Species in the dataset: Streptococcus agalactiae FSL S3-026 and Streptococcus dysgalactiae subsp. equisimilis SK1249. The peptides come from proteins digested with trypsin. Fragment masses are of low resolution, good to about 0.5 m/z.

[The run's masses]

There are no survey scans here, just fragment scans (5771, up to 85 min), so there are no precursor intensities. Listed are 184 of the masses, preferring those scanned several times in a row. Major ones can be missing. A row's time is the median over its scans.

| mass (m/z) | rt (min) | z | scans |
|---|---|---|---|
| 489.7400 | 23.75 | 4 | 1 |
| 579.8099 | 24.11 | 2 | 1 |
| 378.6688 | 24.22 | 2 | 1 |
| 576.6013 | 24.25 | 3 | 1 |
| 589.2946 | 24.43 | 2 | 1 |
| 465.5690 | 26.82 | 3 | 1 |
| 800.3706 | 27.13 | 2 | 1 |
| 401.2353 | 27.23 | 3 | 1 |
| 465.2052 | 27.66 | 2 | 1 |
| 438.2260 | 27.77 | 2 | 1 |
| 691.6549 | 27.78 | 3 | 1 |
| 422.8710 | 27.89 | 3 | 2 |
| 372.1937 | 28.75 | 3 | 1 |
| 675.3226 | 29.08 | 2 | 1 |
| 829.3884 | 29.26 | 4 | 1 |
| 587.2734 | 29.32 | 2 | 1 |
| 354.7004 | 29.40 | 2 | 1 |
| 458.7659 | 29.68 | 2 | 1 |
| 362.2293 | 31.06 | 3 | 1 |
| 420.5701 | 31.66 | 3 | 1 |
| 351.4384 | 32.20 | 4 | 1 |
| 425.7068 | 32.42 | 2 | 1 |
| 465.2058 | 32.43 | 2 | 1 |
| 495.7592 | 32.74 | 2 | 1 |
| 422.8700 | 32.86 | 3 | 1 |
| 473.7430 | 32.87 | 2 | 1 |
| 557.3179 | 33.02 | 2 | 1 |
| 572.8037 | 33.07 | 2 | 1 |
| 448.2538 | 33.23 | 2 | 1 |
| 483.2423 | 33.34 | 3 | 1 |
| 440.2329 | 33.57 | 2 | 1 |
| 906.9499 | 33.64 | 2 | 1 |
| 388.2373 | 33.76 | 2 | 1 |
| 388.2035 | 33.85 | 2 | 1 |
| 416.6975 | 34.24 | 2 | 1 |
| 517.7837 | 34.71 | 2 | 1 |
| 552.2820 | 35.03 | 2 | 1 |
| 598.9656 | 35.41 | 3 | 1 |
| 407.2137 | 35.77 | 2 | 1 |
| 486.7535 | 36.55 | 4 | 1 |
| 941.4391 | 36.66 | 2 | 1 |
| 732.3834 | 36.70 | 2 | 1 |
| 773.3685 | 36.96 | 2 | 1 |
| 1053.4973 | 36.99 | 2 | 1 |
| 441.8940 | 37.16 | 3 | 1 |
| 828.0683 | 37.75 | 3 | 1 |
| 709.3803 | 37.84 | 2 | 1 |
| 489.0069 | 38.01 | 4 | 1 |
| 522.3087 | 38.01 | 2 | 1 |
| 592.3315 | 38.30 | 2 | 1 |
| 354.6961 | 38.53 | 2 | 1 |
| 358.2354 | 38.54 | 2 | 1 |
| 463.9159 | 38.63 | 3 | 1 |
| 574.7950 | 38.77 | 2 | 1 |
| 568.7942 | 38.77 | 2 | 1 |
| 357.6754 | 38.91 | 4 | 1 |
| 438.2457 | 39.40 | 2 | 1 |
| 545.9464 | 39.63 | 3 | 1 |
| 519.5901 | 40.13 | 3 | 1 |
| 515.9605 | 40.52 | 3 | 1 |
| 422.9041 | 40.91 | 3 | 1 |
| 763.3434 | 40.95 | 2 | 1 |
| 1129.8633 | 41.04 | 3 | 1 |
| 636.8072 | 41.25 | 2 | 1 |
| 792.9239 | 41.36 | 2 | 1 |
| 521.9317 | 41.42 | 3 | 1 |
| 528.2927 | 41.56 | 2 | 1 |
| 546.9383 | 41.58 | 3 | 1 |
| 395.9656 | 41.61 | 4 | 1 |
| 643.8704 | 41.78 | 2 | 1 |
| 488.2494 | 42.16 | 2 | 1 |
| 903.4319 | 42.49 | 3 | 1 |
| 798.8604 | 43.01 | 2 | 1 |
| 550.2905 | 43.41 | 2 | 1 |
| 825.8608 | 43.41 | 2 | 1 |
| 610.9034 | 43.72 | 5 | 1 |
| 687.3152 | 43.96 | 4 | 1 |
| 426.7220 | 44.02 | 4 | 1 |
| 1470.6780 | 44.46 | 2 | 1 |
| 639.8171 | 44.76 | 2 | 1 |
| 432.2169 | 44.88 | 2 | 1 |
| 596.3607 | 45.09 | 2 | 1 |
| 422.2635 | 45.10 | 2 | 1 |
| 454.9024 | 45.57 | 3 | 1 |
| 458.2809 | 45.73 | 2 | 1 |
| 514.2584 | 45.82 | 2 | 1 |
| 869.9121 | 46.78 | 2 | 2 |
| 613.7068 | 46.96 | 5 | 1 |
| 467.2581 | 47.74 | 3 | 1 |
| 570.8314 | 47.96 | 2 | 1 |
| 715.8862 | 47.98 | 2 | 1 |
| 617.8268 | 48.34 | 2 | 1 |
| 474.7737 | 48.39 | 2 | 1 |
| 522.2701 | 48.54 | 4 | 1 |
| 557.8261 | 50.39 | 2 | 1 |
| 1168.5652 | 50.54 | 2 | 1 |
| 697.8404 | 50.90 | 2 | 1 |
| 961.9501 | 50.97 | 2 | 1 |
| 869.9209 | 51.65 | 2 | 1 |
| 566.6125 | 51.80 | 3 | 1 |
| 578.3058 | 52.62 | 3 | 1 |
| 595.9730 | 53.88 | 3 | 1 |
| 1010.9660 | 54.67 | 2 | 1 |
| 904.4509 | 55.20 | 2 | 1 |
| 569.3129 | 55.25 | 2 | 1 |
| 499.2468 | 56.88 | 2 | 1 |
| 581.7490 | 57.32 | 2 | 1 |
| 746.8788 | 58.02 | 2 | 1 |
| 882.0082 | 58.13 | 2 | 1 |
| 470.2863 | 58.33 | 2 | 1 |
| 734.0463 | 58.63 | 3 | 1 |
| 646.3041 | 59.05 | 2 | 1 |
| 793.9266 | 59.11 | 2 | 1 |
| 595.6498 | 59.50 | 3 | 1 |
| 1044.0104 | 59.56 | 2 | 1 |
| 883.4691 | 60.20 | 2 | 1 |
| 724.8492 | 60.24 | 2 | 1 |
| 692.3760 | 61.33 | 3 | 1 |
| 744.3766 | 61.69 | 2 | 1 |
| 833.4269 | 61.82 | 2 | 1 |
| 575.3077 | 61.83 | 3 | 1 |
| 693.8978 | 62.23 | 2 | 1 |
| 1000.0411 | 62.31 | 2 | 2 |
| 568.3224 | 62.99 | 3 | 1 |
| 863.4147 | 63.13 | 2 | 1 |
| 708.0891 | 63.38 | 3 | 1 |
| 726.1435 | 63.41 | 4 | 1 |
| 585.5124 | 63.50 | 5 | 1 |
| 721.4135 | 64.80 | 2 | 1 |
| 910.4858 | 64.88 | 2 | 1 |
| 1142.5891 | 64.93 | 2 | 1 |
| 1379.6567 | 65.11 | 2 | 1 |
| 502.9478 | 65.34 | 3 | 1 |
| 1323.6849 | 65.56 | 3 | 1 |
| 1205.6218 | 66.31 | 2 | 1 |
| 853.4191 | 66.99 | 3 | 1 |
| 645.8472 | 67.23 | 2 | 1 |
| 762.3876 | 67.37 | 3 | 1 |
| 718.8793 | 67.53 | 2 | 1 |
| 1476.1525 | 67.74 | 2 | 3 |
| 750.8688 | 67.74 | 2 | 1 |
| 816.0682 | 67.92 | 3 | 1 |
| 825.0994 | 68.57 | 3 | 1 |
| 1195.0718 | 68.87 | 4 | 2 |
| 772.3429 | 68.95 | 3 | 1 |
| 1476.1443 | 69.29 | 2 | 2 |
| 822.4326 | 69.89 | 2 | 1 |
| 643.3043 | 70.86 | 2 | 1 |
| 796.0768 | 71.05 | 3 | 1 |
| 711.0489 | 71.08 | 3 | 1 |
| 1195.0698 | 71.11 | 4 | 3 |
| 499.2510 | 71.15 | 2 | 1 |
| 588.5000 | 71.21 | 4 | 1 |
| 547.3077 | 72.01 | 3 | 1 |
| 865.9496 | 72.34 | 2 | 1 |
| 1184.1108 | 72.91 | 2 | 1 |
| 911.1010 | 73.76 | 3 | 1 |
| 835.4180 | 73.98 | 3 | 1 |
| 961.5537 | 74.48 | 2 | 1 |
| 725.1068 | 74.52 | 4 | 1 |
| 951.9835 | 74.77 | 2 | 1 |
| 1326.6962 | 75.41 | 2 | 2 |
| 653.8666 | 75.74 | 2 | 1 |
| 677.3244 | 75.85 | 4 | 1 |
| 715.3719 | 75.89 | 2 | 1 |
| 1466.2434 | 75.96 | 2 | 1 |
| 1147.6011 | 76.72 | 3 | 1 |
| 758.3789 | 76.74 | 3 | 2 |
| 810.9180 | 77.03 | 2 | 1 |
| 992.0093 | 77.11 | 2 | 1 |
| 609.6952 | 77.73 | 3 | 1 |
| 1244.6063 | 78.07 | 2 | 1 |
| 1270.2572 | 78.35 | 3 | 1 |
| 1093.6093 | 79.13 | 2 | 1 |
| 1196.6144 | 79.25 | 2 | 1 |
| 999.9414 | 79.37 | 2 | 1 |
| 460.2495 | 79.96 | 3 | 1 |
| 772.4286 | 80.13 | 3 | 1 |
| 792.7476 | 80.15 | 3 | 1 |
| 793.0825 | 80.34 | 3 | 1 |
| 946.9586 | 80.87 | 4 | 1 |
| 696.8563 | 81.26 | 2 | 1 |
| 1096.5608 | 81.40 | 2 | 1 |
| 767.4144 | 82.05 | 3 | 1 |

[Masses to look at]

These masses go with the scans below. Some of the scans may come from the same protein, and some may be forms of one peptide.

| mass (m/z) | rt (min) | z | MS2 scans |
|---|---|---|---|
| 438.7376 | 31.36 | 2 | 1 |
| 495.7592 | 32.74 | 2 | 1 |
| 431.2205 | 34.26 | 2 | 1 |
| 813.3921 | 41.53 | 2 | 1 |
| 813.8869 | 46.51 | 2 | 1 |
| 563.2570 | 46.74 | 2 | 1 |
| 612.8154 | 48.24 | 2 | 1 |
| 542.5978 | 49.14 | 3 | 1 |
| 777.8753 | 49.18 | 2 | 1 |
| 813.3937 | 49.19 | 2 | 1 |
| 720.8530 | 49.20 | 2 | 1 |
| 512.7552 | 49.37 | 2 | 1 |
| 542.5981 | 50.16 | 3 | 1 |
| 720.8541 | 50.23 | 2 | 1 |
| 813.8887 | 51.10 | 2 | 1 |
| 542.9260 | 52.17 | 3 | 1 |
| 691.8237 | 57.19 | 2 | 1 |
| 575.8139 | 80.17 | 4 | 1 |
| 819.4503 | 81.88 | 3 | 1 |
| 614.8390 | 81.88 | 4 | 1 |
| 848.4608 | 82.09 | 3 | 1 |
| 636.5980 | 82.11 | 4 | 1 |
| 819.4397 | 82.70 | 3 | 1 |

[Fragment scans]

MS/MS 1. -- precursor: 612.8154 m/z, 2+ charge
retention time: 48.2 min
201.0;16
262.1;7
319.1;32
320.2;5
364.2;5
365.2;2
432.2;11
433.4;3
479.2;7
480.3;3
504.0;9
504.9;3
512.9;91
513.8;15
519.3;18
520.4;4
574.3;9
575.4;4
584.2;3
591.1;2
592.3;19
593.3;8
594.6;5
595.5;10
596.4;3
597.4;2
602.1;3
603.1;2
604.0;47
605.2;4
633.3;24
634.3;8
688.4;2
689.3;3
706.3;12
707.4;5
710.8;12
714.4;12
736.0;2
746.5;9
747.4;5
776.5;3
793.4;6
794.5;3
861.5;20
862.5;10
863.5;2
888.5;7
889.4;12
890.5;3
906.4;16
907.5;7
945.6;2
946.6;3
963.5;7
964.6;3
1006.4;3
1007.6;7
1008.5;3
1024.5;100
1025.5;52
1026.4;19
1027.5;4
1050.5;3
Likeliest peptide: TVYDLNSIGSR
Confidence: 99%
Lower-ranked matches: -
Protein: Protein B (P09879)
Assigned peaks: 201.0 (b2), 262.1 (y2), 319.1 (y3), 364.2 (b3), 432.2 (y4), 433.4 (y4 13C), 479.2 (b4), 480.3 (b4 13C), 512.9 (y9++), 519.3 (y5), 520.4 (y5 13C), 574.3 (b5-H2O), 575.4 (b5-H2O 13C), 592.3 (b5), 593.3 (b5 13C), 604.0 (prec-H2O++), 633.3 (y6), 634.3 (y6 13C), 688.4 (b6-H2O), 689.3 (b6-NH3), 706.3 (b6), 707.4 (b6 13C), 746.5 (y7), 747.4 (y7 13C), 793.4 (b7), 794.5 (b7 13C), 861.5 (y8), 862.5 (y8 13C), 888.5 (b8-H2O), 889.4 (b8-NH3), 890.5 (b8-NH3 13C), 906.4 (b8), 907.5 (b8 13C), 963.5 (b9), 964.6 (b9 13C), 1006.4 (y9-H2O), 1007.6 (y9-NH3), 1008.5 (y9-NH3 13C), 1024.5 (y9), 1025.5 (y9 13C), 1050.5 (b10)

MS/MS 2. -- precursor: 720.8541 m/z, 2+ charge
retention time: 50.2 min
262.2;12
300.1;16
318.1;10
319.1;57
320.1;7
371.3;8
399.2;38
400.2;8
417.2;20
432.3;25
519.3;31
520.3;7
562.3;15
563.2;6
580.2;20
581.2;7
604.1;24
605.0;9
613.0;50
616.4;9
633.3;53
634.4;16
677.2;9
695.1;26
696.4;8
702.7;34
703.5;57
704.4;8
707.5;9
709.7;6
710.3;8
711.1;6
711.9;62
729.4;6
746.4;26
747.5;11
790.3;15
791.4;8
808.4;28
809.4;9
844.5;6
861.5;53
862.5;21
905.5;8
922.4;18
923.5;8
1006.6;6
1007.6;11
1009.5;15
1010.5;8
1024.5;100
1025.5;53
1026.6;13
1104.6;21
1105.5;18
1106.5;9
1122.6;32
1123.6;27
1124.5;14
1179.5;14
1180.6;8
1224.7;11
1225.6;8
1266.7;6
Relative to scan 1, the neutral mass is about 216.08 Da heavier. Recurring here: scan 1's y2, y3, y4, y5, y6, y7, y8 and y9. Shifted by that mass: scan 1's b2 to 417.2 (b4 here), b3 to 580.2 (b5 here), b5 to 808.4 (b7 here), b6 to 922.4 (b8 here), b7 to 1009.5 (b9 here).
Likeliest peptide: SETVYDLNSIGSR
Confidence: 99%
Lower-ranked matches: -
Protein: Protein B (P09879)
Assigned peaks: 262.2 (y2), 300.1 (b3-H2O), 318.1 (b3), 319.1 (y3), 399.2 (b4-H2O), 400.2 (b4-H2O 13C), 417.2 (b4), 432.3 (y4), 519.3 (y5), 520.3 (y5 13C), 562.3 (b5-H2O), 580.2 (b5), 581.2 (b5 13C), 613.0 (y11++), 616.4 (y6-NH3), 633.3 (y6), 634.4 (y6 13C), 677.2 (b6-H2O or y12++), 711.9 (prec-H2O++), 729.4 (y7-NH3), 746.4 (y7), 747.5 (y7 13C), 790.3 (b7-H2O), 791.4 (b7-H2O 13C), 808.4 (b7), 809.4 (b7 13C), 844.5 (y8-NH3), 861.5 (y8), 862.5 (y8 13C), 905.5 (b8-NH3), 922.4 (b8), 923.5 (b8 13C), 1006.6 (y9-H2O), 1007.6 (y9-NH3), 1009.5 (b9), 1010.5 (b9 13C), 1024.5 (y9), 1025.5 (y9 13C), 1104.6 (b10-H2O), 1122.6 (b10), 1123.6 (y10), 1124.5 (y10 13C), 1179.5 (b11), 1180.6 (b11 13C), 1224.7 (y11), 1225.6 (y11 13C), 1266.7 (b12)

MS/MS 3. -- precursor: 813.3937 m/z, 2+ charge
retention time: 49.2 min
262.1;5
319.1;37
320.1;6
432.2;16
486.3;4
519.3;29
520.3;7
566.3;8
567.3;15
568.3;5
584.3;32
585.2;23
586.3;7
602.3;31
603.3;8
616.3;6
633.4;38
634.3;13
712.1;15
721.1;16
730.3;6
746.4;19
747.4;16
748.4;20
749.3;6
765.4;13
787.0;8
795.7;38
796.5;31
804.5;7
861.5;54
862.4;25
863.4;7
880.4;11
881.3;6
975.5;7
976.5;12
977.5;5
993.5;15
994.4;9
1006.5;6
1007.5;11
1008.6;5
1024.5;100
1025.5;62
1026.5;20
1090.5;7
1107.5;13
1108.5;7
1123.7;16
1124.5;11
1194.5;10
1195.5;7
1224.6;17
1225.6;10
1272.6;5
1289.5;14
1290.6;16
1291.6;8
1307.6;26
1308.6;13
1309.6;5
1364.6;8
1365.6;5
Relative to scan 2, the neutral mass is about 185.08 Da heavier. The peaks in common include scan 2's y4, y5, y6, y7, y8, y9, y10 and y11. Moved by the same mass: that scan's b4 to 602.3 (b6 here), b5 to 765.4 (b7 here), b7 to 993.5 (b9 here), b8 to 1107.5 (b10 here), b9 to 1194.5 (b11 here).
Likeliest peptide: ANSETVYDLNSIGSR
Confidence: 99%
Lower-ranked matches: -
Protein: Protein B (P09879)
Assigned peaks: 262.1 (y2), 319.1 (y3), 432.2 (y4), 486.3 (b5-NH3), 519.3 (y5), 520.3 (y5 13C), 584.3 (b6-H2O), 602.3 (b6), 603.3 (b6 13C), 616.3 (y6-NH3), 633.4 (y6), 634.3 (y6 13C), 712.1 (y13-H2O++), 721.1 (y13++), 746.4 (y7), 748.4 (b7-NH3), 749.3 (b7-NH3 13C), 765.4 (b7), 804.5 (prec-H2O++), 861.5 (y8), 862.4 (y8 13C), 880.4 (b8), 881.3 (b8 13C), 975.5 (b9-H2O), 976.5 (b9-NH3), 977.5 (b9-NH3 13C), 993.5 (b9), 994.4 (b9 13C), 1006.5 (y9-H2O), 1007.5 (y9-NH3), 1008.6 (y9-NH3 13C), 1024.5 (y9), 1025.5 (y9 13C), 1090.5 (b10-NH3), 1107.5 (b10), 1108.5 (b10 13C), 1123.7 (y10), 1124.5 (y10 13C), 1194.5 (b11), 1195.5 (b11 13C), 1224.6 (y11), 1225.6 (y11 13C), 1289.5 (b12-H2O), 1290.6 (b12-NH3), 1291.6 (b12-NH3 13C), 1307.6 (b12), 1308.6 (b12 13C), 1364.6 (b13), 1365.6 (b13 13C)

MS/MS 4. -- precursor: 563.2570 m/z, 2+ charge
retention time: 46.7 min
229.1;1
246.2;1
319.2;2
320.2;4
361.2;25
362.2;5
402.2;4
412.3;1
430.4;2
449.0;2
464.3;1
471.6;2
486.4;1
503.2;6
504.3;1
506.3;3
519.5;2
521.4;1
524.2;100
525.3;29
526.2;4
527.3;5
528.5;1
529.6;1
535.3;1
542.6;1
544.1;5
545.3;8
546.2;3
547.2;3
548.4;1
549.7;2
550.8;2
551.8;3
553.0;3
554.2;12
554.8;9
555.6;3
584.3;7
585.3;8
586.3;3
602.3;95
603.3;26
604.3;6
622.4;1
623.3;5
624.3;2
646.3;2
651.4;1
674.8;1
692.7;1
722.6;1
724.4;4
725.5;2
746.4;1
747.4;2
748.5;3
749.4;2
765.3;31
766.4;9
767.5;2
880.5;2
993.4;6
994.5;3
Relative to scan 3, this peptide measures about 500.27 Da lighter. Recurring here: scan 3's b6, b7 and b9. Moved by the same mass: scan 3's y8 to 361.2 (y3 here), y9 to 524.2 (y4 here), y10 to 623.3 (y5 here), y11 to 724.4 (y6 here).
Likeliest peptide: ANSETVYDLN
Confidence: 99%
Lower-ranked matches: -
Protein: Protein B (P09879)
Assigned peaks: 361.2 (y3), 362.2 (y3 13C), 402.2 (b4), 503.2 (b5), 504.3 (b5 13C), 506.3 (y4-H2O), 524.2 (y4), 525.3 (y4 13C), 554.2 (prec-H2O++), 584.3 (b6-H2O), 585.3 (b6-NH3), 586.3 (b6-NH3 13C), 602.3 (b6), 603.3 (b6 13C), 623.3 (y5), 624.3 (y5 13C), 724.4 (y6), 725.5 (y6 13C), 747.4 (b7-H2O), 765.3 (b7), 766.4 (b7 13C), 993.4 (b9), 994.5 (b9 13C)

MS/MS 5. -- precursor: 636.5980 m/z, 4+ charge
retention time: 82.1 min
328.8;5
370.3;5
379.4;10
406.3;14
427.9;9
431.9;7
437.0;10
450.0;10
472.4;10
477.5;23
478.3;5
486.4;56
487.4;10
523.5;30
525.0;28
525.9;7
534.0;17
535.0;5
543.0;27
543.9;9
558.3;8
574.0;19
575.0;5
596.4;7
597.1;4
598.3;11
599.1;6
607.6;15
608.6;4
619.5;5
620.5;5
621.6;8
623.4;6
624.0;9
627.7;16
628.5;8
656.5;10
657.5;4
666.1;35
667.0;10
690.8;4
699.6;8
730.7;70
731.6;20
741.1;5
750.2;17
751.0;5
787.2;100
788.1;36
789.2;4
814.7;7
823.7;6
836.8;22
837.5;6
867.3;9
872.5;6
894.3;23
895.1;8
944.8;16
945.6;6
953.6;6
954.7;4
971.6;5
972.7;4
Likeliest peptide: SRVEALTDVIEAITFSTQHLANK
Confidence: 90%
Lower-ranked matches: -
Protein: Protein B (P09879)
Assigned peaks: 379.4 (b7++), 406.3 (y7++), 437.0 (b8++), 450.0 (y8++), 472.4 (b4), 486.4 (b9++), 523.5 (y9++), 543.0 (b10++), 558.3 (y15+++), 574.0 (y10++), 607.6 (b11++), 656.5 (b6), 657.5 (b6 13C), 666.1 (y12++), 699.6 (b13++), 730.7 (y13++), 750.2 (b14++), 787.2 (y14++), 823.7 (b15++), 836.8 (y15++), 867.3 (b16++), 872.5 (b8), 894.3 (y16++), 944.8 (y17++), 953.6 (b9-H2O), 954.7 (b9-H2O 13C), 971.6 (b9), 972.7 (b9 13C)

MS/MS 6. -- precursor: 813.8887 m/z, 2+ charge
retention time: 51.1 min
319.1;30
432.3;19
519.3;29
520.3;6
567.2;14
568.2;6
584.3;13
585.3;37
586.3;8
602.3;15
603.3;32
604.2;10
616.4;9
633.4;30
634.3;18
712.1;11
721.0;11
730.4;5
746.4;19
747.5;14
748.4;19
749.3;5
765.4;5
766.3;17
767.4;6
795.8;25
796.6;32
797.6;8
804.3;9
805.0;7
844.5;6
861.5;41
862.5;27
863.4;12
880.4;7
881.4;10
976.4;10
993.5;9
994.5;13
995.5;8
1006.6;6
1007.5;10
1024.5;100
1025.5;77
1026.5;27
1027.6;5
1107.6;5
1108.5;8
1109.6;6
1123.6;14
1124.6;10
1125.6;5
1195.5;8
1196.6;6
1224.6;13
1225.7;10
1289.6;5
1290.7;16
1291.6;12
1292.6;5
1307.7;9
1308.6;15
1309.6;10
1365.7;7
Against scan 3, this peptide measures about 0.99 Da heavier. The peaks in common include that scan's y5, y6, y7, y8, y9, y10, y11 and y13++.
Likeliest peptide: AN(deam)SETVYDLNSIGSR
Confidence: 90%
Lower-ranked matches: -
Protein: Protein B (P09879)
Assigned peaks: 319.1 (y3), 432.3 (y4), 519.3 (y5), 520.3 (y5 13C), 585.3 (b6-H2O), 603.3 (b6), 604.2 (b6 13C), 616.4 (y6-NH3), 633.4 (y6), 721.0 (y13++), 746.4 (y7), 748.4 (b7-H2O), 766.3 (b7), 767.4 (b7 13C), 805.0 (prec-H2O++), 844.5 (y8-NH3), 861.5 (y8), 862.5 (y8 13C), 881.4 (b8), 976.4 (b9-H2O), 994.5 (b9), 995.5 (b9 13C), 1006.6 (y9-H2O), 1007.5 (y9-NH3), 1024.5 (y9), 1025.5 (y9 13C), 1108.5 (b10), 1109.6 (b10 13C), 1123.6 (y10), 1124.6 (y10 13C), 1195.5 (b11), 1196.6 (b11 13C), 1224.6 (y11), 1225.7 (y11 13C), 1290.7 (b12-H2O), 1308.6 (b12), 1309.6 (b12 13C), 1365.7 (b13)

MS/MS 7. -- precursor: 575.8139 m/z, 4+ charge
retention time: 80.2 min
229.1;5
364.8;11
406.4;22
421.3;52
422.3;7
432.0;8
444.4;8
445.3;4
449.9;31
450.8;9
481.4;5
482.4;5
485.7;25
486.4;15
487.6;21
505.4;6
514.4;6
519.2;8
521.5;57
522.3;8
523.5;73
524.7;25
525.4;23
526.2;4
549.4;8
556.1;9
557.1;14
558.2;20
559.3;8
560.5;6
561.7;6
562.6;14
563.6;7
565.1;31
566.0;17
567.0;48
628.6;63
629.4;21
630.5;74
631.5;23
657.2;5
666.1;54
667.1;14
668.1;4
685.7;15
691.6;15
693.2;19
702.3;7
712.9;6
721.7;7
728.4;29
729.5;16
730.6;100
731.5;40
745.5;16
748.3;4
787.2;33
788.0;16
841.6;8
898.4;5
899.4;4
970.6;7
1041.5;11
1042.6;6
Against scan 5, this peptide measures about 243.14 Da lighter. Shared peaks include that scan's y7++, y8++, y9++, y12++, y13++, y14++ and y15+++. Moved by the same mass, divided by the ion's charge: that scan's b4 to 229.1 (b2 here), b9 to 728.4 (b7 here), b14++ to 628.6 (b12++ here), b16++ to 745.5 (b14++ here).
Likeliest peptide: VEALTDVIEAITFSTQHLANK
Confidence: 90%
Lower-ranked matches: -
Protein: Protein B (P09879)
Assigned peaks: 229.1 (b2), 406.4 (y7++), 444.4 (y12+++), 449.9 (y8++), 487.6 (y13+++), 514.4 (b5), 521.5 (b10++), 523.5 (y9++), 558.2 (y15+++), 628.6 (b12++), 630.5 (y11++), 666.1 (y12++), 691.6 (y19+++), 728.4 (b7), 729.5 (b7 13C), 730.6 (y13++), 745.5 (b14++), 787.2 (y14++), 841.6 (b8), 898.4 (y8), 970.6 (b9), 1041.5 (b10), 1042.6 (b10 13C)

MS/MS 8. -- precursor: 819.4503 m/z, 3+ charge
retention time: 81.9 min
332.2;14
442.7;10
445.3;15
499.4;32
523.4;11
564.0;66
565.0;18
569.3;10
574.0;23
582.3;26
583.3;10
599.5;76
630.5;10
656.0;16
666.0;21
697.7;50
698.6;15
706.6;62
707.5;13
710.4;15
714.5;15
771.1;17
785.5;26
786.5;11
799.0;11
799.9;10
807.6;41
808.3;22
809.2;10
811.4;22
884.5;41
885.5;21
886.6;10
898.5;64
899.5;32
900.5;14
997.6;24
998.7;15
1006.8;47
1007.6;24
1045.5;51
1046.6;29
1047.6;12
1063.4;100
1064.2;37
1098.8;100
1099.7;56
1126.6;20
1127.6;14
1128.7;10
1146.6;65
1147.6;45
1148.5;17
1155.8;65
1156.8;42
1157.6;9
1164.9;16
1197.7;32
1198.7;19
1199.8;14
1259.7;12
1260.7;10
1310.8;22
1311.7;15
Relative to scan 5, this peptide measures about 87.03 Da lighter. Recurring here: that scan's y9++, y10++ and y12++. Moved by the same mass, divided by the ion's charge: scan 5's b6 to 569.3 (b5 here), b8 to 785.5 (b7 here), b9 to 884.5 (b8 here), b9++ to 442.7 (b8++ here), b10++ to 499.4 (b9++ here).
Likeliest peptide: RVEALTDVIEAITFSTQHLANK
Confidence: 90%
Lower-ranked matches: -
Protein: Protein B (P09879)
Assigned peaks: 332.2 (y3), 442.7 (b8++), 445.3 (y4), 499.4 (b9++), 523.4 (y9++), 564.0 (b10++), 569.3 (b5), 574.0 (y10++), 582.3 (y5), 583.3 (y5 13C), 599.5 (b11++), 630.5 (y11++), 656.0 (b12++), 666.0 (y12++), 706.6 (b13++), 710.4 (y6), 771.1 (b14-H2O++ or b21+++), 785.5 (b7), 786.5 (b7 13C), 811.4 (y7), 884.5 (b8), 885.5 (b8 13C), 898.5 (y8), 899.5 (y8 13C), 997.6 (b9), 998.7 (b9 13C), 1006.8 (b18++), 1045.5 (y9), 1046.6 (y9 13C), 1063.4 (b19++), 1098.8 (b20++), 1126.6 (b10), 1127.6 (b10 13C), 1146.6 (y10), 1147.6 (y10 13C), 1155.8 (b21++), 1197.7 (b11), 1198.7 (b11 13C), 1259.7 (y11), 1260.7 (y11 13C), 1310.8 (b12), 1311.7 (b12 13C)

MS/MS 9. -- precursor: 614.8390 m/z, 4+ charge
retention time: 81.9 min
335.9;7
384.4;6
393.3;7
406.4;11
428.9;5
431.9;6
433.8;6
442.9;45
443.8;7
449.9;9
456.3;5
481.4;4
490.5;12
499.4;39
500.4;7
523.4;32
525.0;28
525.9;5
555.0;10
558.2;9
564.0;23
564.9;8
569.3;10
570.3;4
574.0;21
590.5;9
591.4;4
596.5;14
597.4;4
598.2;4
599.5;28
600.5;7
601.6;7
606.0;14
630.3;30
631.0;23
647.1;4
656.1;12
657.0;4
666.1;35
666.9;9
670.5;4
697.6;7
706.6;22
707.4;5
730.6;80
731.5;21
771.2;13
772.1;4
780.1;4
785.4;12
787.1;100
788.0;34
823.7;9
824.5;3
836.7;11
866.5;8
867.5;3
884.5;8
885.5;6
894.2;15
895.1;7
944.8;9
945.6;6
The same neutral mass as scan 8, in a different charge state and at about the same time. Recurring here: that scan's b9++, b10++, b11++, b12++, b13++, y9++, y10++ and y12++.
Likeliest peptide: RVEALTDVIEAITFSTQHLANK
Confidence: 90%
Lower-ranked matches: -
Protein: Protein B (P09879)
Assigned peaks: 406.4 (y7++), 442.9 (b8++), 449.9 (y8++), 456.3 (b4), 499.4 (b9++), 523.4 (y9++), 558.2 (y15+++), 564.0 (b10++), 569.3 (b5), 570.3 (b5 13C), 574.0 (y10++), 590.5 (b11-H2O++ or y16-H2O+++), 596.5 (y16+++), 599.5 (b11++), 630.3 (y11++ or y17+++), 656.1 (b12++), 666.1 (y12++), 670.5 (b6), 706.6 (b13++), 730.6 (y13++), 780.1 (b14++), 785.4 (b7), 787.1 (y14++), 823.7 (b15++), 836.7 (y15++), 866.5 (b8-H2O), 884.5 (b8), 894.2 (y16++), 944.8 (y17++)

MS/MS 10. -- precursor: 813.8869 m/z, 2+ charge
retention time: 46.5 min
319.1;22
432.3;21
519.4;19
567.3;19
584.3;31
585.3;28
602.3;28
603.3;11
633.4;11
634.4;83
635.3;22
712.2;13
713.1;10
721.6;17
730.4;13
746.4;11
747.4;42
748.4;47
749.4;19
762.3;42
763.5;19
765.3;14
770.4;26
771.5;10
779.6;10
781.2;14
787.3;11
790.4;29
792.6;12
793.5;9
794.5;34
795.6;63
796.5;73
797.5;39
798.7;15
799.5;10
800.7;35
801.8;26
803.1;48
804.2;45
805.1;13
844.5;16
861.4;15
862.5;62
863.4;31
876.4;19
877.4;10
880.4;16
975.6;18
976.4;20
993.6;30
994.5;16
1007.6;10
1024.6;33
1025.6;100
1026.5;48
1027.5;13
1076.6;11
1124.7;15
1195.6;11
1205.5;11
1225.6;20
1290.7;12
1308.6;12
Same precursor as scan 6, but 5 min earlier. A modification may sit on another residue here, which would move the fragments between the two sites. Recurring here: scan 6's b11, b12, y3, y4 and y5.
Likeliest peptide: ANSETVYDLN(deam)SIGSR
Confidence: 98%
Lower-ranked matches: -
Protein: Protein B (P09879)
Assigned peaks: 319.1 (y3), 432.3 (y4), 519.4 (y5), 584.3 (b6-H2O), 602.3 (b6), 603.3 (b6 13C), 634.4 (y6), 635.3 (y6 13C), 721.6 (y13++), 730.4 (y7-NH3), 747.4 (y7), 765.3 (b7), 862.5 (y8), 863.4 (y8 13C), 880.4 (b8), 975.6 (b9-H2O), 976.4 (b9-NH3), 993.6 (b9), 994.5 (b9 13C), 1007.6 (y9-H2O), 1025.6 (y9), 1026.5 (y9 13C), 1124.7 (y10), 1195.6 (b11), 1225.6 (y11), 1290.7 (b12-H2O), 1308.6 (b12)

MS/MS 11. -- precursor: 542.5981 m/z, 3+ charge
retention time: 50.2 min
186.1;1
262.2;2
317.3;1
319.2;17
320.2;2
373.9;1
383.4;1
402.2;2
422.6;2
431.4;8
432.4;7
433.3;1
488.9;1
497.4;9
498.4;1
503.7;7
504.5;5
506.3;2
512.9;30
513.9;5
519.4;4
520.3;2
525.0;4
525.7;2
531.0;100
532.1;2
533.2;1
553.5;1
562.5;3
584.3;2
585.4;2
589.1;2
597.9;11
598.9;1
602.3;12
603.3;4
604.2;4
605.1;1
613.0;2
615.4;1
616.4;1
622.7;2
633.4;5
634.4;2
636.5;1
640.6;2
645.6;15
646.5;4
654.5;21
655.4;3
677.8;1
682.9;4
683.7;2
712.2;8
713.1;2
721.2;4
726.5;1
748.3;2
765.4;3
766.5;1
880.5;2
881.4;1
Same neutral mass as scan 3, in a different charge state. Recurring here: scan 3's b6, b7, b8, y2, y3, y5 and y6.
Likeliest peptide: ANSETVYDLNSIGSR
Confidence: 99%
Lower-ranked matches: -
Protein: Protein B (P09879)
Assigned peaks: 262.2 (y2), 319.2 (y3), 431.4 (y8++), 497.4 (b9++), 512.9 (y9++), 519.4 (y5), 520.3 (y5 13C), 562.5 (y10++), 584.3 (b6-H2O), 597.9 (b11++), 602.3 (b6), 603.3 (b6 13C), 613.0 (y11++), 633.4 (y6), 634.4 (y6 13C), 645.6 (b12-H2O++), 654.5 (b12++), 682.9 (b13++), 712.2 (y13-H2O++), 765.4 (b7), 766.5 (b7 13C), 880.5 (b8), 881.4 (b8 13C)

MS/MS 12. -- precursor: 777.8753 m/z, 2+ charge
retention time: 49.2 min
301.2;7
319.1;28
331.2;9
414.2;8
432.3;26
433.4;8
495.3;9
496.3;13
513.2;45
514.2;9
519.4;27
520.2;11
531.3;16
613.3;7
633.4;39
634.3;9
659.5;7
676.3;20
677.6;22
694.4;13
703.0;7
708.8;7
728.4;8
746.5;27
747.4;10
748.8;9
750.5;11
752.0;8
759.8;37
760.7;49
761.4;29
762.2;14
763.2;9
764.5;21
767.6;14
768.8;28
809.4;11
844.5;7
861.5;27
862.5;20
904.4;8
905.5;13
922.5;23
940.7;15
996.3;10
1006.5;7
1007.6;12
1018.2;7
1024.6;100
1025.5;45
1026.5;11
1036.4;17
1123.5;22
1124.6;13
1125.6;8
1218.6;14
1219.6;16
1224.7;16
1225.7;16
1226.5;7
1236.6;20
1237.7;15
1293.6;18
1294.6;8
Compared with scan 11, this peptide measures about 71.04 Da lighter. Shared peaks include that scan's y3, y5 and y6. Shifted by that mass: scan 11's b6 to 531.3 (b5 here), b7 to 694.4 (b6 here), b8 to 809.4 (b7 here).
Likeliest peptide: NSETVYDLNSIGSR
Confidence: 99%
Lower-ranked matches: -
Protein: Protein B (P09879)
Assigned peaks: 301.2 (y3-H2O), 319.1 (y3), 331.2 (b3), 414.2 (b4-H2O or y4-H2O), 432.3 (y4), 433.4 (y4 13C), 513.2 (b5-H2O or y9++), 519.4 (y5), 520.2 (y5 13C), 531.3 (b5), 633.4 (y6), 634.3 (y6 13C), 676.3 (b6-H2O), 677.6 (y12++), 694.4 (b6), 728.4 (y7-H2O), 746.5 (y7), 747.4 (y7 13C), 768.8 (prec-H2O++), 809.4 (b7), 844.5 (y8-NH3), 861.5 (y8), 904.4 (b8-H2O), 905.5 (b8-NH3), 922.5 (b8), 1006.5 (y9-H2O), 1024.6 (y9), 1025.5 (y9 13C), 1036.4 (b9), 1123.5 (b10 or y10), 1218.6 (b11-H2O), 1219.6 (b11-NH3), 1224.7 (y11), 1236.6 (b11), 1237.7 (b11 13C), 1293.6 (b12), 1294.6 (b12 13C)

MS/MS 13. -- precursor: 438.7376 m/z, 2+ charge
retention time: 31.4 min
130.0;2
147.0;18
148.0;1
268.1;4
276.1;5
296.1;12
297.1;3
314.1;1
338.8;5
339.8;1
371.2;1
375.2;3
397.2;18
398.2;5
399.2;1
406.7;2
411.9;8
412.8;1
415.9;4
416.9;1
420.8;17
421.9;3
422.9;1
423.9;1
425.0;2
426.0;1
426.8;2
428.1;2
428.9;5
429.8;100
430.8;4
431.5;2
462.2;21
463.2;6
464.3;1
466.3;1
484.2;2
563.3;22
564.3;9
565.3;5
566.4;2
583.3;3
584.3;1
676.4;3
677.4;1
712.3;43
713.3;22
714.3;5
Likeliest peptide: EAITSVEK
Confidence: 99%
Lower-ranked matches: -
Protein: Protein B (P09879)
Assigned peaks: 130.0 (y1-NH3), 147.0 (y1), 276.1 (y2), 296.1 (b3-H2O), 338.8 (y6++), 375.2 (y3), 397.2 (b4-H2O), 398.2 (b4-H2O 13C), 429.8 (prec-H2O++), 462.2 (y4), 463.2 (y4 13C), 484.2 (b5-H2O), 563.3 (y5), 564.3 (y5 13C), 583.3 (b6-H2O), 584.3 (b6-H2O 13C), 676.4 (y6), 677.4 (y6 13C), 712.3 (b7-H2O), 713.3 (b7-H2O 13C)

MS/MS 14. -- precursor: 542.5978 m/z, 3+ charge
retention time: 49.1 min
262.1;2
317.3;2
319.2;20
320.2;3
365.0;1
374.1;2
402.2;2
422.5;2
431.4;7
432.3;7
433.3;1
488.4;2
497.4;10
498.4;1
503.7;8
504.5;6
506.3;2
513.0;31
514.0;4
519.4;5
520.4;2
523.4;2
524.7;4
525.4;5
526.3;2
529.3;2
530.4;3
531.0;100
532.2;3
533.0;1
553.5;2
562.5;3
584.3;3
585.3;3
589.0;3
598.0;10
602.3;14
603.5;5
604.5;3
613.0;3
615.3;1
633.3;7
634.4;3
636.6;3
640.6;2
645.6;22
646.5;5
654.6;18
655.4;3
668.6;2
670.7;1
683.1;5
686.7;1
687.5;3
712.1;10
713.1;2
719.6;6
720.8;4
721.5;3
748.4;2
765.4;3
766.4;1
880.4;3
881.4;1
Same precursor as scan 11. Recurring here: scan 11's b12++, y2, y3, y5, y6, y8++, y9++ and y10++.
Likeliest peptide: ANSETVYDLNSIGSR
Confidence: 99%
Lower-ranked matches: -
Protein: Protein B (P09879)
Assigned peaks: 262.1 (y2), 319.2 (y3), 431.4 (y8++), 497.4 (b9++), 513.0 (y9++), 519.4 (y5), 520.4 (y5 13C), 562.5 (y10++), 584.3 (b6-H2O), 585.3 (b6-NH3), 598.0 (b11++), 602.3 (b6), 603.5 (b6 13C), 633.3 (y6), 634.4 (y6 13C), 645.6 (b12-H2O++), 654.6 (b12++), 712.1 (y13-H2O++), 765.4 (b7), 766.4 (b7 13C), 880.4 (b8), 881.4 (b8 13C)

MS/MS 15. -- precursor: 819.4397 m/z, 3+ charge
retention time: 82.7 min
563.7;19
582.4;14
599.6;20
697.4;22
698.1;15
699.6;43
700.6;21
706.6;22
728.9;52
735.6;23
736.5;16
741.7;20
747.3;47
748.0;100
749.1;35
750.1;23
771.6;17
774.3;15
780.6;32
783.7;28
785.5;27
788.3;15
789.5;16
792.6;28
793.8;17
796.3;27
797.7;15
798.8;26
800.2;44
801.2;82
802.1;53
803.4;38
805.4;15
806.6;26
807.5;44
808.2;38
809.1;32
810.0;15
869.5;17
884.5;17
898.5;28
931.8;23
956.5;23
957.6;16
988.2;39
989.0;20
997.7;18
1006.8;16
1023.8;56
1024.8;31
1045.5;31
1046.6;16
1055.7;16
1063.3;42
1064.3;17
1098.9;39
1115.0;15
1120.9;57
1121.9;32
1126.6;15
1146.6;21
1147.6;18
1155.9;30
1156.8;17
Same neutral mass as scan 9, in a different charge state. Recurring here: that scan's b7, b8, b11++ and b13++.
Likeliest peptide: RVEALTDVIEAITFSTQHLANK
Confidence: 99%
Lower-ranked matches: -
Protein: Protein B (P09879)
Assigned peaks: 582.4 (y5), 599.6 (b11++), 706.6 (b13++), 785.5 (b7), 884.5 (b8), 898.5 (y8), 997.7 (b9 or b18-H2O++), 1006.8 (b18++), 1045.5 (y9), 1046.6 (y9 13C), 1063.3 (b19++), 1098.9 (b20++), 1126.6 (b10), 1146.6 (y10), 1147.6 (y10 13C), 1155.9 (b21++)

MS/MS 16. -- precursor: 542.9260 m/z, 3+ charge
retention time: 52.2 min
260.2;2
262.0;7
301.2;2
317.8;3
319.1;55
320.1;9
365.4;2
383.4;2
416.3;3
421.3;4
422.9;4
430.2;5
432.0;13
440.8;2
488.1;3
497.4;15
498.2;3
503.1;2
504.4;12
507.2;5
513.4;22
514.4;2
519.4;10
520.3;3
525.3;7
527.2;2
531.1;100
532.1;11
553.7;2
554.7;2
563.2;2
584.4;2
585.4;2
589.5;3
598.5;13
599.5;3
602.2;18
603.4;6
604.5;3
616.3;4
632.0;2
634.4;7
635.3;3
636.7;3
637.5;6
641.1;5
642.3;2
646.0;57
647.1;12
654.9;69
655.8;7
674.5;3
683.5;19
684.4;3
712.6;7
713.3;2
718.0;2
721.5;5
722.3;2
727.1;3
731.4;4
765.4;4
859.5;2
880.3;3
Same neutral mass as scan 10, in a different charge state, but 6 min later. The peaks in common include that scan's b6, b7, b8, y3, y5 and y6.
Likeliest peptide: ANSETVYDLN(deam)SIGSR
Confidence: 99%
Lower-ranked matches: -
Protein: Protein B (P09879)
Assigned peaks: 262.0 (y2), 319.1 (y3), 497.4 (b9++), 503.1 (b5), 504.4 (y9-H2O++), 513.4 (y9++), 519.4 (y5), 520.3 (y5 13C), 598.5 (b11++), 602.2 (b6), 603.4 (b6 13C), 634.4 (y6), 635.3 (y6 13C), 646.0 (b12-H2O++), 654.9 (b12++), 683.5 (b13++), 765.4 (b7), 880.3 (b8)

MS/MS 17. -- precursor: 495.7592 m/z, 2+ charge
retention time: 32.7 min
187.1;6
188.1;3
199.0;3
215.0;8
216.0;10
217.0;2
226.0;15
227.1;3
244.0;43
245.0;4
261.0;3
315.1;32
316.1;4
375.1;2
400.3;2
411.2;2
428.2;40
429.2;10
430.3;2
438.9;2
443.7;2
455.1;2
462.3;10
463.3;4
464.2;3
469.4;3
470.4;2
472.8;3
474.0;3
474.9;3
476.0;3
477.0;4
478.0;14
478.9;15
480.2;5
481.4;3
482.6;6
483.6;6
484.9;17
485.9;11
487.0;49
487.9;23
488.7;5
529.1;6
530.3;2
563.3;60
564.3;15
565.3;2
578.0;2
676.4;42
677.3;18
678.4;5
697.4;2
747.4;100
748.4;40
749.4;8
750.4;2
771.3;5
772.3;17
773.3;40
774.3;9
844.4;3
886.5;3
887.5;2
Relative to scan 13, the neutral mass is about 114.04 Da heavier. Recurring here: scan 13's y3, y4, y5 and y6.
Likeliest peptide: NEAITSVEK
Confidence: 99%
Lower-ranked matches: -
Protein: Protein B (P09879)
Assigned peaks: 216.0 (a2), 226.0 (b2-H2O), 244.0 (b2), 315.1 (b3), 375.1 (y3), 411.2 (b4-NH3), 428.2 (b4), 429.2 (b4 13C), 462.3 (y4), 463.3 (y4 13C), 487.0 (prec-H2O++), 529.1 (b5), 530.3 (b5 13C), 563.3 (y5), 564.3 (y5 13C), 676.4 (y6), 677.3 (y6 13C), 747.4 (y7), 748.4 (y7 13C), 844.4 (b8)

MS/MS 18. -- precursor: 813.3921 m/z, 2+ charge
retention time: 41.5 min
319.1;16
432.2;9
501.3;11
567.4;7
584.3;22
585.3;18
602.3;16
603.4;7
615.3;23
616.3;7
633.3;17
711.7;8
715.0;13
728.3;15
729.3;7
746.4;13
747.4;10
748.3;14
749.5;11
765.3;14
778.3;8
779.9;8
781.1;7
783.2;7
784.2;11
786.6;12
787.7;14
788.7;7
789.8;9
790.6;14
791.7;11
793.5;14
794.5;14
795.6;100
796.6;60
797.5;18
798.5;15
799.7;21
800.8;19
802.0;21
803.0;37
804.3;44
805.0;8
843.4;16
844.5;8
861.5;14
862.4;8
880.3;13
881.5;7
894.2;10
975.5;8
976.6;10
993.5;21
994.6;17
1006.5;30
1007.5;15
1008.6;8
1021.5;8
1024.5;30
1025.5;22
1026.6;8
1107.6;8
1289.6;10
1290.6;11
Same neutral mass as scan 14, at another charge, but 8 min earlier. The peaks in common include that scan's b6, b7, b8, y3 and y6.
Likeliest peptide: ANSETVYDLNSIGSR
Confidence: 99%
Lower-ranked matches: -
Protein: Protein B (P09879)
Assigned peaks: 319.1 (y3), 432.2 (y4), 584.3 (b6-H2O), 602.3 (b6), 603.4 (b6 13C), 615.3 (y6-H2O), 633.3 (y6), 746.4 (y7), 748.3 (b7-NH3), 765.3 (b7), 804.3 (prec-H2O++), 843.4 (y8-H2O), 844.5 (y8-H2O 13C), 861.5 (y8), 862.4 (y8 13C), 880.3 (b8), 881.5 (b8 13C), 975.5 (b9-H2O), 993.5 (b9), 994.6 (b9 13C), 1024.5 (y9), 1025.5 (y9 13C), 1107.6 (b10), 1289.6 (b12-H2O), 1290.6 (b12-NH3)

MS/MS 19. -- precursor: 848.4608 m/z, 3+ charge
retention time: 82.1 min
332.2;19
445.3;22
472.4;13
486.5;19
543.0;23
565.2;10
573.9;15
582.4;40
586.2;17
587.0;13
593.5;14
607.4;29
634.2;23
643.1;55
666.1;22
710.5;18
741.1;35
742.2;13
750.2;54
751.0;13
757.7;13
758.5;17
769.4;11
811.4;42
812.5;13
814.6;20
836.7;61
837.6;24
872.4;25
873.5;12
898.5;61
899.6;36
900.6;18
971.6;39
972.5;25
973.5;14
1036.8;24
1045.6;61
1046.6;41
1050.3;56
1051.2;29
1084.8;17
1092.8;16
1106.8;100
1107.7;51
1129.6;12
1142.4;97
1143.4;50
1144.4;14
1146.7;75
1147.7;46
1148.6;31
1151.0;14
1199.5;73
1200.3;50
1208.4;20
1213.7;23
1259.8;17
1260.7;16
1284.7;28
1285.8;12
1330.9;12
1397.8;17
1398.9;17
Same neutral mass as scan 5, in a different charge state and at about the same time. Recurring here: scan 5's b9, b9++, b10++, b11++, b14++, y10++, y12++ and y15++.
Likeliest peptide: SRVEALTDVIEAITFSTQHLANK
Confidence: 90%
Lower-ranked matches: -
Protein: Protein B (P09879)
Assigned peaks: 332.2 (y3), 445.3 (y4), 486.5 (b9++), 543.0 (b10++), 573.9 (y10++), 582.4 (y5), 607.4 (b11++), 643.1 (b12++), 666.1 (y12++), 710.5 (y6), 741.1 (b14-H2O++), 750.2 (b14++), 811.4 (y7), 812.5 (y7 13C), 814.6 (b15-H2O++), 836.7 (y15++), 872.4 (b8), 873.5 (b8 13C), 898.5 (y8), 899.6 (y8 13C), 971.6 (b9), 972.5 (b9 13C), 1036.8 (y19++), 1045.6 (y9), 1046.6 (y9 13C), 1050.3 (b19++), 1106.8 (b20++), 1129.6 (y10-NH3), 1142.4 (b21++), 1146.7 (y10), 1147.7 (y10 13C), 1151.0 (y21++), 1199.5 (b22++), 1213.7 (b11), 1259.8 (y11), 1260.7 (y11 13C), 1284.7 (b12), 1285.8 (b12 13C), 1330.9 (y12), 1397.8 (b13), 1398.9 (b13 13C)

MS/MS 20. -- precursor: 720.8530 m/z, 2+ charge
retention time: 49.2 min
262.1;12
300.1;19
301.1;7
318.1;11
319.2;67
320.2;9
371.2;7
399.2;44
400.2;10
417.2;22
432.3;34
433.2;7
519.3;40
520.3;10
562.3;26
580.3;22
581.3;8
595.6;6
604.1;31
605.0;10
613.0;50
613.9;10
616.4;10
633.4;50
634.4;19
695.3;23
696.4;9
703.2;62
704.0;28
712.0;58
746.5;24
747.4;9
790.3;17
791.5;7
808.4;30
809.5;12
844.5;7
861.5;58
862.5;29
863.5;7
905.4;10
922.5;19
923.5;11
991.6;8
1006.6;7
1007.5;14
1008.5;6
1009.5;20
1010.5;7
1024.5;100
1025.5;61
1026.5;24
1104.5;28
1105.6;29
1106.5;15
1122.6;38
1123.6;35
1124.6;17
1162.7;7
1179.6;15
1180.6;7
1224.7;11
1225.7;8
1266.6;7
Same precursor as scan 2. The peaks in common include that scan's y5, y6, y7, y8, y9, y10, y11 and y11++.
Likeliest peptide: SETVYDLNSIGSR
Confidence: 99%
Lower-ranked matches: -
Protein: Protein B (P09879)
Assigned peaks: 262.1 (y2), 300.1 (b3-H2O), 318.1 (b3), 319.2 (y3), 399.2 (b4-H2O), 400.2 (b4-H2O 13C), 417.2 (b4), 432.3 (y4), 433.2 (y4 13C), 519.3 (y5), 520.3 (y5 13C), 562.3 (b5-H2O), 580.3 (b5), 581.3 (b5 13C), 613.0 (y11++), 616.4 (y6-NH3), 633.4 (y6), 634.4 (y6 13C), 695.3 (b6), 696.4 (b6 13C), 712.0 (prec-H2O++), 746.5 (y7), 747.4 (y7 13C), 790.3 (b7-H2O), 791.5 (b7-H2O 13C), 808.4 (b7), 809.5 (b7 13C), 844.5 (y8-NH3), 861.5 (y8), 862.5 (y8 13C), 905.4 (b8-NH3), 922.5 (b8), 923.5 (b8 13C), 1006.6 (y9-H2O), 1007.5 (y9-NH3), 1008.5 (y9-NH3 13C), 1009.5 (b9), 1010.5 (b9 13C), 1024.5 (y9), 1025.5 (y9 13C), 1104.5 (b10-H2O), 1105.6 (b10-NH3 or y10-H2O), 1122.6 (b10), 1123.6 (y10), 1124.6 (y10 13C), 1162.7 (b11-NH3), 1179.6 (b11), 1180.6 (b11 13C), 1224.7 (y11), 1225.7 (y11 13C), 1266.6 (b12)

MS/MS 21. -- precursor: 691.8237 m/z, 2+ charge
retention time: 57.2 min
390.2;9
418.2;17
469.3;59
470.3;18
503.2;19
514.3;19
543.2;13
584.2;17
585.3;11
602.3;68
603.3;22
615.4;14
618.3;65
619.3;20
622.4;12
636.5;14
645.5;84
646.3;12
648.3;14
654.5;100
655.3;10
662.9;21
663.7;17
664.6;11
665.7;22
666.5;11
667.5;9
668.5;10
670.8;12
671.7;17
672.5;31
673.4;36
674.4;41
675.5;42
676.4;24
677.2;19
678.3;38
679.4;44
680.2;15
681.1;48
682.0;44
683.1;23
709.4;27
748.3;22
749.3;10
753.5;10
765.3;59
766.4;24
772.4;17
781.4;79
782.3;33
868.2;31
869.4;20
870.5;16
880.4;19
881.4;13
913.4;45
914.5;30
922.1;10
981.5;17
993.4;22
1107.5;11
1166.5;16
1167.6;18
Against scan 18, this peptide measures about 243.14 Da lighter. Shared peaks include scan 18's b6, b7, b9 and b10. Moved by the same mass: that scan's y6 to 390.2 (y4 here), y8 to 618.3 (y6 here), y9 to 781.4 (y7 here).
Likeliest peptide: ANSETVYDLNSIG
Confidence: 99%
Lower-ranked matches: -
Protein: Protein B (P09879)
Assigned peaks: 390.2 (y4), 503.2 (b5 or y5), 602.3 (b6), 603.3 (b6 13C), 618.3 (y6), 619.3 (y6 13C), 748.3 (b7-NH3), 749.3 (b7-NH3 13C), 765.3 (b7), 766.4 (b7 13C), 781.4 (y7), 782.3 (y7 13C), 880.4 (y8 or b8), 981.5 (y9), 993.4 (b9), 1107.5 (b10)

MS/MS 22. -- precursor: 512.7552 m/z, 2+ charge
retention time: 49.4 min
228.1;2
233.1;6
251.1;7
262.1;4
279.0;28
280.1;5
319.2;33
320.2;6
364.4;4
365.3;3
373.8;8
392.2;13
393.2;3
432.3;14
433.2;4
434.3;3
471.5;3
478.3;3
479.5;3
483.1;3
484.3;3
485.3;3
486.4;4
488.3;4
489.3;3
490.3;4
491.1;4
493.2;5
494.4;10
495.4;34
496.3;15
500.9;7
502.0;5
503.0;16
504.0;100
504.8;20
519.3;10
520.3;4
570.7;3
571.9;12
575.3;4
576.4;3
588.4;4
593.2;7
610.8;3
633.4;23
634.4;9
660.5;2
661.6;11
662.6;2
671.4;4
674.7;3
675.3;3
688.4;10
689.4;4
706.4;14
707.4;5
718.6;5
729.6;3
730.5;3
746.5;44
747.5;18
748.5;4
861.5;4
Compared with scan 1, the neutral mass is about 200.12 Da lighter. Recurring here: that scan's y2, y3, y4, y5, y6, y7 and y8. Shifted by that mass: scan 1's b4 to 279.0 (b2 here), b5 to 392.2 (b3 here), b7 to 593.2 (b5 here), b8 to 706.4 (b6 here).
Likeliest peptide: YDLNSIGSR
Confidence: 99%
Lower-ranked matches: -
Protein: Protein B (P09879)
Assigned peaks: 262.1 (y2), 279.0 (b2), 319.2 (y3), 392.2 (b3), 393.2 (b3 13C), 432.3 (y4), 433.2 (y4 13C), 478.3 (a4), 504.0 (prec-H2O++), 519.3 (y5), 520.3 (y5 13C), 575.3 (b5-H2O), 593.2 (b5), 633.4 (y6), 634.4 (y6 13C), 688.4 (b6-H2O), 706.4 (b6), 707.4 (b6 13C), 746.5 (y7), 747.5 (y7 13C), 861.5 (y8)

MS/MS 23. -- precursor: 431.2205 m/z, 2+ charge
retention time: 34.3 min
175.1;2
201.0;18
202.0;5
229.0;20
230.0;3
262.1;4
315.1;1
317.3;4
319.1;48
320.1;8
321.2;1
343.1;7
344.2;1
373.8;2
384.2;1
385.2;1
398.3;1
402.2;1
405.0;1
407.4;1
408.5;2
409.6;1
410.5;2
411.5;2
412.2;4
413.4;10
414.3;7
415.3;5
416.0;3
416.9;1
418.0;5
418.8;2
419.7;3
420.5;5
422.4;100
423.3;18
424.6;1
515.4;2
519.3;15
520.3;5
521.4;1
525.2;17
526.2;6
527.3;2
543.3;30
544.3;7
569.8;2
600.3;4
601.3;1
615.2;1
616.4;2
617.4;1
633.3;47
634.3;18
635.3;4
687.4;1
Against scan 22, the neutral mass is about 163.07 Da lighter. Recurring here: scan 22's y2, y3, y5 and y6. Moved by the same mass: scan 22's b3 to 229.0 (b2 here), b6 to 543.3 (b5 here).
Likeliest peptide: DLNSIGSR
Confidence: 90%
Lower-ranked matches: -
Protein: Protein B (P09879)
Assigned peaks: 201.0 (a2), 229.0 (b2), 262.1 (y2), 317.3 (y6++), 319.1 (y3), 343.1 (b3), 373.8 (y7++), 412.2 (b4-H2O), 422.4 (prec-H2O++), 519.3 (y5), 520.3 (y5 13C), 525.2 (b5-H2O), 543.3 (b5), 544.3 (b5 13C), 600.3 (b6), 601.3 (b6 13C), 633.3 (y6), 634.3 (y6 13C)

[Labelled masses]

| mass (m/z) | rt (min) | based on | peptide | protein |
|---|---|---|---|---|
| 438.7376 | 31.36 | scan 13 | EAITSVEK | Protein B (P09879) |
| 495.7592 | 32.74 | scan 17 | NEAITSVEK | Protein B (P09879) |
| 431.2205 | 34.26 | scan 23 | DLNSIGSR | Protein B (P09879) |
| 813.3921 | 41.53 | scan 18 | ANSETVYDLNSIGSR | Protein B (P09879) |
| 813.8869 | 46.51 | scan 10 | ANSETVYDLN(deam)SIGSR | Protein B (P09879) |
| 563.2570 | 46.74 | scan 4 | ANSETVYDLN | Protein B (P09879) |
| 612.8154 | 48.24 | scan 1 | TVYDLNSIGSR | Protein B (P09879) |
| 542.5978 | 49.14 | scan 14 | ANSETVYDLNSIGSR | Protein B (P09879) |
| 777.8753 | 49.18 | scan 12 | NSETVYDLNSIGSR | Protein B (P09879) |
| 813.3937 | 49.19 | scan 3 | ANSETVYDLNSIGSR | Protein B (P09879) |
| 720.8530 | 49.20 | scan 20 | SETVYDLNSIGSR | Protein B (P09879) |
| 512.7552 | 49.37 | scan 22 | YDLNSIGSR | Protein B (P09879) |
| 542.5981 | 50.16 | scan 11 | ANSETVYDLNSIGSR | Protein B (P09879) |
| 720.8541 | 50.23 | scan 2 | SETVYDLNSIGSR | Protein B (P09879) |
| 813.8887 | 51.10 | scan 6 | AN(deam)SETVYDLNSIGSR | Protein B (P09879) |
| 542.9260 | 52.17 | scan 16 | ANSETVYDLN(deam)SIGSR | Protein B (P09879) |
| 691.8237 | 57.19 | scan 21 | ANSETVYDLNSIG | Protein B (P09879) |
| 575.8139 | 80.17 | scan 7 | VEALTDVIEAITFSTQHLANK | Protein B (P09879) |
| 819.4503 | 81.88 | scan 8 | RVEALTDVIEAITFSTQHLANK | Protein B (P09879) |
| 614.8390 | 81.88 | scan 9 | RVEALTDVIEAITFSTQHLANK | Protein B (P09879) |
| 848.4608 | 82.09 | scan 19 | SRVEALTDVIEAITFSTQHLANK | Protein B (P09879) |
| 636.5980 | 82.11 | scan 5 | SRVEALTDVIEAITFSTQHLANK | Protein B (P09879) |
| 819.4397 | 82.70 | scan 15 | RVEALTDVIEAITFSTQHLANK | Protein B (P09879) |

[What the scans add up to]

- Scans 1, 2, 3, 4, 5, 6, 7, 8, 9, 10, 11, 12, 13, 14, 15, 16, 17, 18, 19, 20, 21, 22 and 23: 13 peptides of Protein B (P09879). These scans cover residues 49-57 and 64-99 of its 226 residues.